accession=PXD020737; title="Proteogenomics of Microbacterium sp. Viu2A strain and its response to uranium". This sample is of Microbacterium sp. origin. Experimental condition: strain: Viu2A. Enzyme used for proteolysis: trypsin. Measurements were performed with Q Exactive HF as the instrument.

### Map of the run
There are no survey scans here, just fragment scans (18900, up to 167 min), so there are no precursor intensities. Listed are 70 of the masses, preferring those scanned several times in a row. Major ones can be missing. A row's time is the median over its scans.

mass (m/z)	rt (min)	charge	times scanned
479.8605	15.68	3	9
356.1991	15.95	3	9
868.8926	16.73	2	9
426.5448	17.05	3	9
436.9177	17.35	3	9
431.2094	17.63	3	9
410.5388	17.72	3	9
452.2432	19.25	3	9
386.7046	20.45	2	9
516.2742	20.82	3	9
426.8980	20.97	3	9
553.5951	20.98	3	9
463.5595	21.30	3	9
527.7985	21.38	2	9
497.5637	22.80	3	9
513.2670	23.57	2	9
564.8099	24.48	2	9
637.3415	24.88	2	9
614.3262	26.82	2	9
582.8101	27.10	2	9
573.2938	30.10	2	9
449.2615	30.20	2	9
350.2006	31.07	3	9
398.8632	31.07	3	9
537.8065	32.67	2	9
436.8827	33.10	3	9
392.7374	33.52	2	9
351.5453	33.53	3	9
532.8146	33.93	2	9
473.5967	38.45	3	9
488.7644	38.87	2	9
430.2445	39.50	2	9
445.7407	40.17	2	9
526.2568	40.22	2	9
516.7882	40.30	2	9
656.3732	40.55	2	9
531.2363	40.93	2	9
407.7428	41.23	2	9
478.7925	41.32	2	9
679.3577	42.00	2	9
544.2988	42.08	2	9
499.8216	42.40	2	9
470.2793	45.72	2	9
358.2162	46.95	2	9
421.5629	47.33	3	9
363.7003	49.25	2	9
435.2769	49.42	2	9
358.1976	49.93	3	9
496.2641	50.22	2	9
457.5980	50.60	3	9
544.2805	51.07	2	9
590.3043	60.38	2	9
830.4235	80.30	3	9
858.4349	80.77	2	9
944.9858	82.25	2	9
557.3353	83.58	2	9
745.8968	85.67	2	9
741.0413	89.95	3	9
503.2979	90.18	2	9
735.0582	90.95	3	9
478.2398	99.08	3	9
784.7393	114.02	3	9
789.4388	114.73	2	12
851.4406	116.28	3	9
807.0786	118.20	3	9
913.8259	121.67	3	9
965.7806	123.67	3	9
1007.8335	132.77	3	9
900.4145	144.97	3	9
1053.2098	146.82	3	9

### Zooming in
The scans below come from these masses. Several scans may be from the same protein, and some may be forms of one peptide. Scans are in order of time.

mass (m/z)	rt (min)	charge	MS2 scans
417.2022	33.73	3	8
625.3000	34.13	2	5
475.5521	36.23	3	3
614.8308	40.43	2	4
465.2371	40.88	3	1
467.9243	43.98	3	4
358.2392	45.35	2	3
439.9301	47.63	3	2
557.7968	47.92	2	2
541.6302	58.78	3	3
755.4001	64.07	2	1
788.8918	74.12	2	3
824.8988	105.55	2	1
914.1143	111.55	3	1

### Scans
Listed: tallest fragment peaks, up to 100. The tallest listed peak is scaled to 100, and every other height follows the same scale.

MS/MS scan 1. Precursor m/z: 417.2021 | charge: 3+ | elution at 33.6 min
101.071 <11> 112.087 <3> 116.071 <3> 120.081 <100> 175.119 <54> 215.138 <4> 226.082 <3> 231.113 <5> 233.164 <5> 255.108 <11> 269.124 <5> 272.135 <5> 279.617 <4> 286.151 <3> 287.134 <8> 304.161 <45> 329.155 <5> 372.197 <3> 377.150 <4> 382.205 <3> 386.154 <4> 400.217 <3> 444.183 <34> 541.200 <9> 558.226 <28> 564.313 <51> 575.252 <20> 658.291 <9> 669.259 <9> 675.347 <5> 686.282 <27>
Peaks accounted for:
mz,ion
101.071,imm. Q
112.087,imm. R-NH3
120.081,imm. F
175.119,y1
255.108,b2-NH3
272.135,b2
279.617,b5^2
286.151,y2-H2O
287.134,y2-NH3
304.161,y2
329.155,b3
400.217,y3-NH3
444.183,b4
541.200,b5-NH3
558.226,b5
564.313,y4
658.291,a6
669.259,b6-NH3
675.347,y5-NH3
686.282,b6
Candidates:
1. DRGDNQFLER: high

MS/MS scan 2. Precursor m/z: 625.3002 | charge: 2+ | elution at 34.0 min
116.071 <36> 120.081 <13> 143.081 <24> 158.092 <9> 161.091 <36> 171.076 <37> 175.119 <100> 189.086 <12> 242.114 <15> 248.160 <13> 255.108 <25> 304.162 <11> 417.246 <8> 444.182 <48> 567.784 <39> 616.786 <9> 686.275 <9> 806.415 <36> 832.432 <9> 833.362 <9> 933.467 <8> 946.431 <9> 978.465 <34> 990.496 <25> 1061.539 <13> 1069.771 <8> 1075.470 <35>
Same neutral mass as scan 1, in a different charge state and at about the same time. Recurring here: that scan's b4, b6, y1 and y2.
Peaks accounted for:
mz,ion
120.081,imm. F
158.092,y1-NH3
175.119,y1
255.108,b2-NH3
304.162,y2
417.246,y3
444.182,b4
567.784,y9^2
616.786,p-NH3^2
686.275,b6
806.415,y6
833.362,b7
946.431,b8
978.465,y8
1075.470,b9
Candidates:
1. DRGDNQFLER: high

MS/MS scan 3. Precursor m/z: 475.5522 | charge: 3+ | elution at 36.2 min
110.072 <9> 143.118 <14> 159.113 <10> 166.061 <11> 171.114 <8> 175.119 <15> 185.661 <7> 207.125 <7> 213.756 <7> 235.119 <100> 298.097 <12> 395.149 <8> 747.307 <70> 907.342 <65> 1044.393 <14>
Peaks accounted for:
mz,ion
110.072,imm. H
143.118,a2
171.114,b2
175.119,y1
207.125,PH-CO internal
235.119,PH internal
298.097,HC(+57.02) internal
395.149,PHC(+57.02) internal
747.307,y6
907.342,y7
1044.393,y8
Candidates:
1. IGIPHC(+57.02)PEC(+57.02)GER: fairly high

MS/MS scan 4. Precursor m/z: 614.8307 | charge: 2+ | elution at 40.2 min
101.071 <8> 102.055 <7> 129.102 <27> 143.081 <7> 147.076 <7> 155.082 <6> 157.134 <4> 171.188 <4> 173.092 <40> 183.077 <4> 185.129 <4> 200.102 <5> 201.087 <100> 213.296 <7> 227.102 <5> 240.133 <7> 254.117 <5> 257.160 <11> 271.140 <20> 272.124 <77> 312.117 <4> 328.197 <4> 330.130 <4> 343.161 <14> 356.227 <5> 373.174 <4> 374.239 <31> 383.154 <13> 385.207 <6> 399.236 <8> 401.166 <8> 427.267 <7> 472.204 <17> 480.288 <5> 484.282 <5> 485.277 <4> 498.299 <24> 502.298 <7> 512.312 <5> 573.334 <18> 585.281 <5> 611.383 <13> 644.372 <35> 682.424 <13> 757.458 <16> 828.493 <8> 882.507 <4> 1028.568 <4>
Peaks accounted for:
mz,ion
101.071,imm. Q
102.055,imm. E
143.081,AA internal
147.076,y2
157.134,AI-CO internal
173.092,a2
183.077,b2-H2O
185.129,AI internal
200.102,AQ internal
201.087,b2
257.160,QK internal
271.140,AAQ internal
272.124,b3
312.117,EAE-H2O internal
328.197,AQK internal
330.130,EAE internal
356.227,y4-H2O
373.174,a4
374.239,y4
383.154,b4-H2O
385.207,AEAI internal
399.236,AAQK internal
401.166,b4
427.267,AQKV internal
472.204,b5
502.298,y5
573.334,y6
585.281,b6
644.372,y7
757.458,y8
828.493,y9
1028.568,y11
Candidates:
1. AEAEAIAAQKVGA: high

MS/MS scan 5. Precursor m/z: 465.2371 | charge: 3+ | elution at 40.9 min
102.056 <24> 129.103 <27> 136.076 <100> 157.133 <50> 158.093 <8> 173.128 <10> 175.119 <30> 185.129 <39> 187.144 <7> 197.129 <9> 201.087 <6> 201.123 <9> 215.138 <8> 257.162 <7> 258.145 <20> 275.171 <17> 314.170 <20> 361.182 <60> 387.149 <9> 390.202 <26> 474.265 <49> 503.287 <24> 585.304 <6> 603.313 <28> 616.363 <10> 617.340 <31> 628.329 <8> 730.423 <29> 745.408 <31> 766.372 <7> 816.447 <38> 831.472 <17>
Peaks accounted for:
mz,ion
102.056,imm. E
136.076,imm. Y
158.093,y1-NH3
175.119,y1
361.182,y3
387.149,ADEA internal
474.265,y4
585.304,y5-H2O
603.313,y5
628.329,b6
766.372,y6
Candidates:
1. LKADEAYEIGER: fairly high

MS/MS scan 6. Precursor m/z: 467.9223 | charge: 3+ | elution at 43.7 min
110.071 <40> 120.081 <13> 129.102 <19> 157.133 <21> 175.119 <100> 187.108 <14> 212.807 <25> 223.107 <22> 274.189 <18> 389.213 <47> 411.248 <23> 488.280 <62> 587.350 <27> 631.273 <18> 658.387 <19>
Peaks accounted for:
mz,ion
110.071,imm. H
175.119,y1
223.107,a2
389.213,y3
488.280,y4
587.350,y5
658.387,y6
Candidates:
1. SYKHDIAVVVDR: high

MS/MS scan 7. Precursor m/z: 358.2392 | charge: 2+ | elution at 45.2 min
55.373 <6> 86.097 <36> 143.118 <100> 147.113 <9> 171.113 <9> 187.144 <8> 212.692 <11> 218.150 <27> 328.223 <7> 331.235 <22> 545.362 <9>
Peaks accounted for:
mz,ion
86.097,imm. L/I
143.118,a2
147.113,y1
171.113,b2
218.150,y2
328.223,ITI internal
331.235,y3
545.362,y5
Candidates:
1. GITILAK: high

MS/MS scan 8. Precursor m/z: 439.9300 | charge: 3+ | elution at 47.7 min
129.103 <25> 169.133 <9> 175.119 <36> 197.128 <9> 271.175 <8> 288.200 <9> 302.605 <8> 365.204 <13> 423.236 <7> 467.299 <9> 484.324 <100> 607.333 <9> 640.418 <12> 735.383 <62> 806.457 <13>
Peaks accounted for:
mz,ion
169.133,VP-CO internal
175.119,y1
197.128,VP internal
271.175,y2-NH3
288.200,y2
365.204,b3
467.299,y4-NH3
484.324,y4
607.333,b5
640.418,y6
735.383,b7
Candidates:
1. RHAIEAGVPVLR: high

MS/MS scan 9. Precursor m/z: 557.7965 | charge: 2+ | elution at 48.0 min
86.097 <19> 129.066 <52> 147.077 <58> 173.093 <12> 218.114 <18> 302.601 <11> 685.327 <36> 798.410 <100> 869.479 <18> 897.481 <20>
Peaks accounted for:
mz,ion
86.097,imm. L/I
129.066,y2-H2O
147.077,y2
218.114,y3
685.327,b7
798.410,b8
869.479,a9
897.481,b9
Candidates:
1. GLRGGDELVAGA: fairly high

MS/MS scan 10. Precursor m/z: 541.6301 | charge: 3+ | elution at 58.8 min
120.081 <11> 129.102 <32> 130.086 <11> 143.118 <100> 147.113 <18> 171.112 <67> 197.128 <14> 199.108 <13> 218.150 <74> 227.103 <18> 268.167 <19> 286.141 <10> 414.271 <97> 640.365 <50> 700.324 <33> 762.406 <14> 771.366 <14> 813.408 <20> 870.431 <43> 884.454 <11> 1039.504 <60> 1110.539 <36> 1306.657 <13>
Peaks accounted for:
mz,ion
129.102,y1-H2O
130.086,y1-NH3
143.118,a2
147.113,y1
171.112,b2
197.128,PV internal
199.108,PE-CO internal
218.150,y2
227.103,PE internal
268.167,PVA internal
286.141,b3
414.271,y4
640.365,y6
762.406,y14^2
870.431,b8
1306.657,b12
Candidates:
1. VADALREDIPEPVAK: high

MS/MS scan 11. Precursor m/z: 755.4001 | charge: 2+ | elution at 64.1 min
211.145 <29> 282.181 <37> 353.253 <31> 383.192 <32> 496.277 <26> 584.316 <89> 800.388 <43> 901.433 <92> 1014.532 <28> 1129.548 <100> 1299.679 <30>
Peaks accounted for:
mz,ion
211.145,b2
282.181,b3
383.192,PAVD internal
496.277,b5
584.316,y6
800.388,y8
901.433,y9
1014.532,y10
1129.548,y11
Candidates:
1. LPAVDLTSEPAPGSR: high

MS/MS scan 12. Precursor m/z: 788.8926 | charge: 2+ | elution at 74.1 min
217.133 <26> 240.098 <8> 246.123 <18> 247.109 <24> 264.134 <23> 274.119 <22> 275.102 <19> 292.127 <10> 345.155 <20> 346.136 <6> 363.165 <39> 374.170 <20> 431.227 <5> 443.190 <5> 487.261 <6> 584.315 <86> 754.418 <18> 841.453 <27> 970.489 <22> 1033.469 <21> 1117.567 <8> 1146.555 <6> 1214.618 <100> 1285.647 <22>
Peaks accounted for:
mz,ion
264.134,a2
274.119,b2-H2O
275.102,b2-NH3
292.127,b2
345.155,b3-H2O
346.136,b3-NH3
363.165,b3
374.170,PFE internal
443.190,b4-NH3
487.261,y5
584.315,y6
754.418,y8
841.453,y9
970.489,y10
1117.567,y11
1214.618,y12
1285.647,y13
Candidates:
1. QYAPFESGLPGPTGR: high

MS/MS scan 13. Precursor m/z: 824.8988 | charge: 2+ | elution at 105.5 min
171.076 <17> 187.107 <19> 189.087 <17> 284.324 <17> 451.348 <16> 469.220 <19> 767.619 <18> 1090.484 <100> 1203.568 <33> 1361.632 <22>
Peaks accounted for:
mz,ion
171.076,b2-H2O
189.087,b2
469.220,y3
1090.484,y8
1203.568,y9
1361.632,y11
Candidates:
1. STVGTITEIYDYMR: fairly high

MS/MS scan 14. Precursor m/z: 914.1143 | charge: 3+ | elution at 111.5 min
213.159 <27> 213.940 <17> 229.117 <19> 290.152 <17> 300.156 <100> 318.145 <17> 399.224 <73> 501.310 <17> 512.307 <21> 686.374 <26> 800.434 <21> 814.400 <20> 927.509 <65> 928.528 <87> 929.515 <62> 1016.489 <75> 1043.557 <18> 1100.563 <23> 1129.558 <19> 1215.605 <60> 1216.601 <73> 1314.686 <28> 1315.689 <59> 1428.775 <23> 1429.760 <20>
Peaks accounted for:
mz,ion
686.374,y6
814.400,b9
1016.489,y9
1129.558,y10
Candidates:
1. VALESGADAIYPGYGFLSENPELAEK: low

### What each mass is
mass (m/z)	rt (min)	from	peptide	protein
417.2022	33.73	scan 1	DRGDNQFLER	rpsE
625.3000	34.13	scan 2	DRGDNQFLER	rpsE
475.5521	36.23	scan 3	IGIPHC(+57.02)PEC(+57.02)GER	uvrA
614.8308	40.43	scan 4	AEAEAIAAQKVGA	rpsE
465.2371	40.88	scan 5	LKADEAYEIGER	Pyruvate carboxylase (A0A4Y4B617)
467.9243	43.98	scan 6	SYKHDIAVVVDR	uvrA
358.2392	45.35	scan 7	GITILAK	typA
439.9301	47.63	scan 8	RHAIEAGVPVLR	Pyruvate carboxylase (A0A4Y4B617)
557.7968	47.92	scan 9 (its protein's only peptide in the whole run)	GLRGGDELVAGA	fmt (rests on one peptide)
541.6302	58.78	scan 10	VADALREDIPEPVAK	polA
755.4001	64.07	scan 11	LPAVDLTSEPAPGSR	Pyruvate carboxylase (A0A4Y4B617)
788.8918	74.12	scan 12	QYAPFESGLPGPTGR	Pyruvate carboxylase (A0A4Y4B617)
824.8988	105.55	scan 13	STVGTITEIYDYMR	uvrA
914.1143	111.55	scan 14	VALESGADAIYPGYGFLSENPELAEK (uncertain)	Pyruvate carboxylase (A0A4Y4B617), if the peptide is right

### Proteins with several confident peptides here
- Scans 1, 2 and 4: 2 peptides of Small ribosomal subunit protein uS5 (rpsE, A0A4Y4B1K9, Microbacterium maritypicum). These scans cover residues 54-63 and 221-233 of its 233 residues.
- Scans 3, 6 and 13: 3 peptides of UvrABC system protein A (uvrA, A0AAD4A0N0, Microbacterium maritypicum). These scans cover residues 104-117, 123-134 and 203-214 of its 962 residues.
- Scans 5, 8, 11 and 12: 4 peptides of Pyruvate carboxylase (MLI01_11040, A0A4Y4B617, Microbacterium maritypicum). These scans cover residues 43-54, 122-133, 494-508 and 810-824 of its 1135 residues. Scan 14 may belong here too.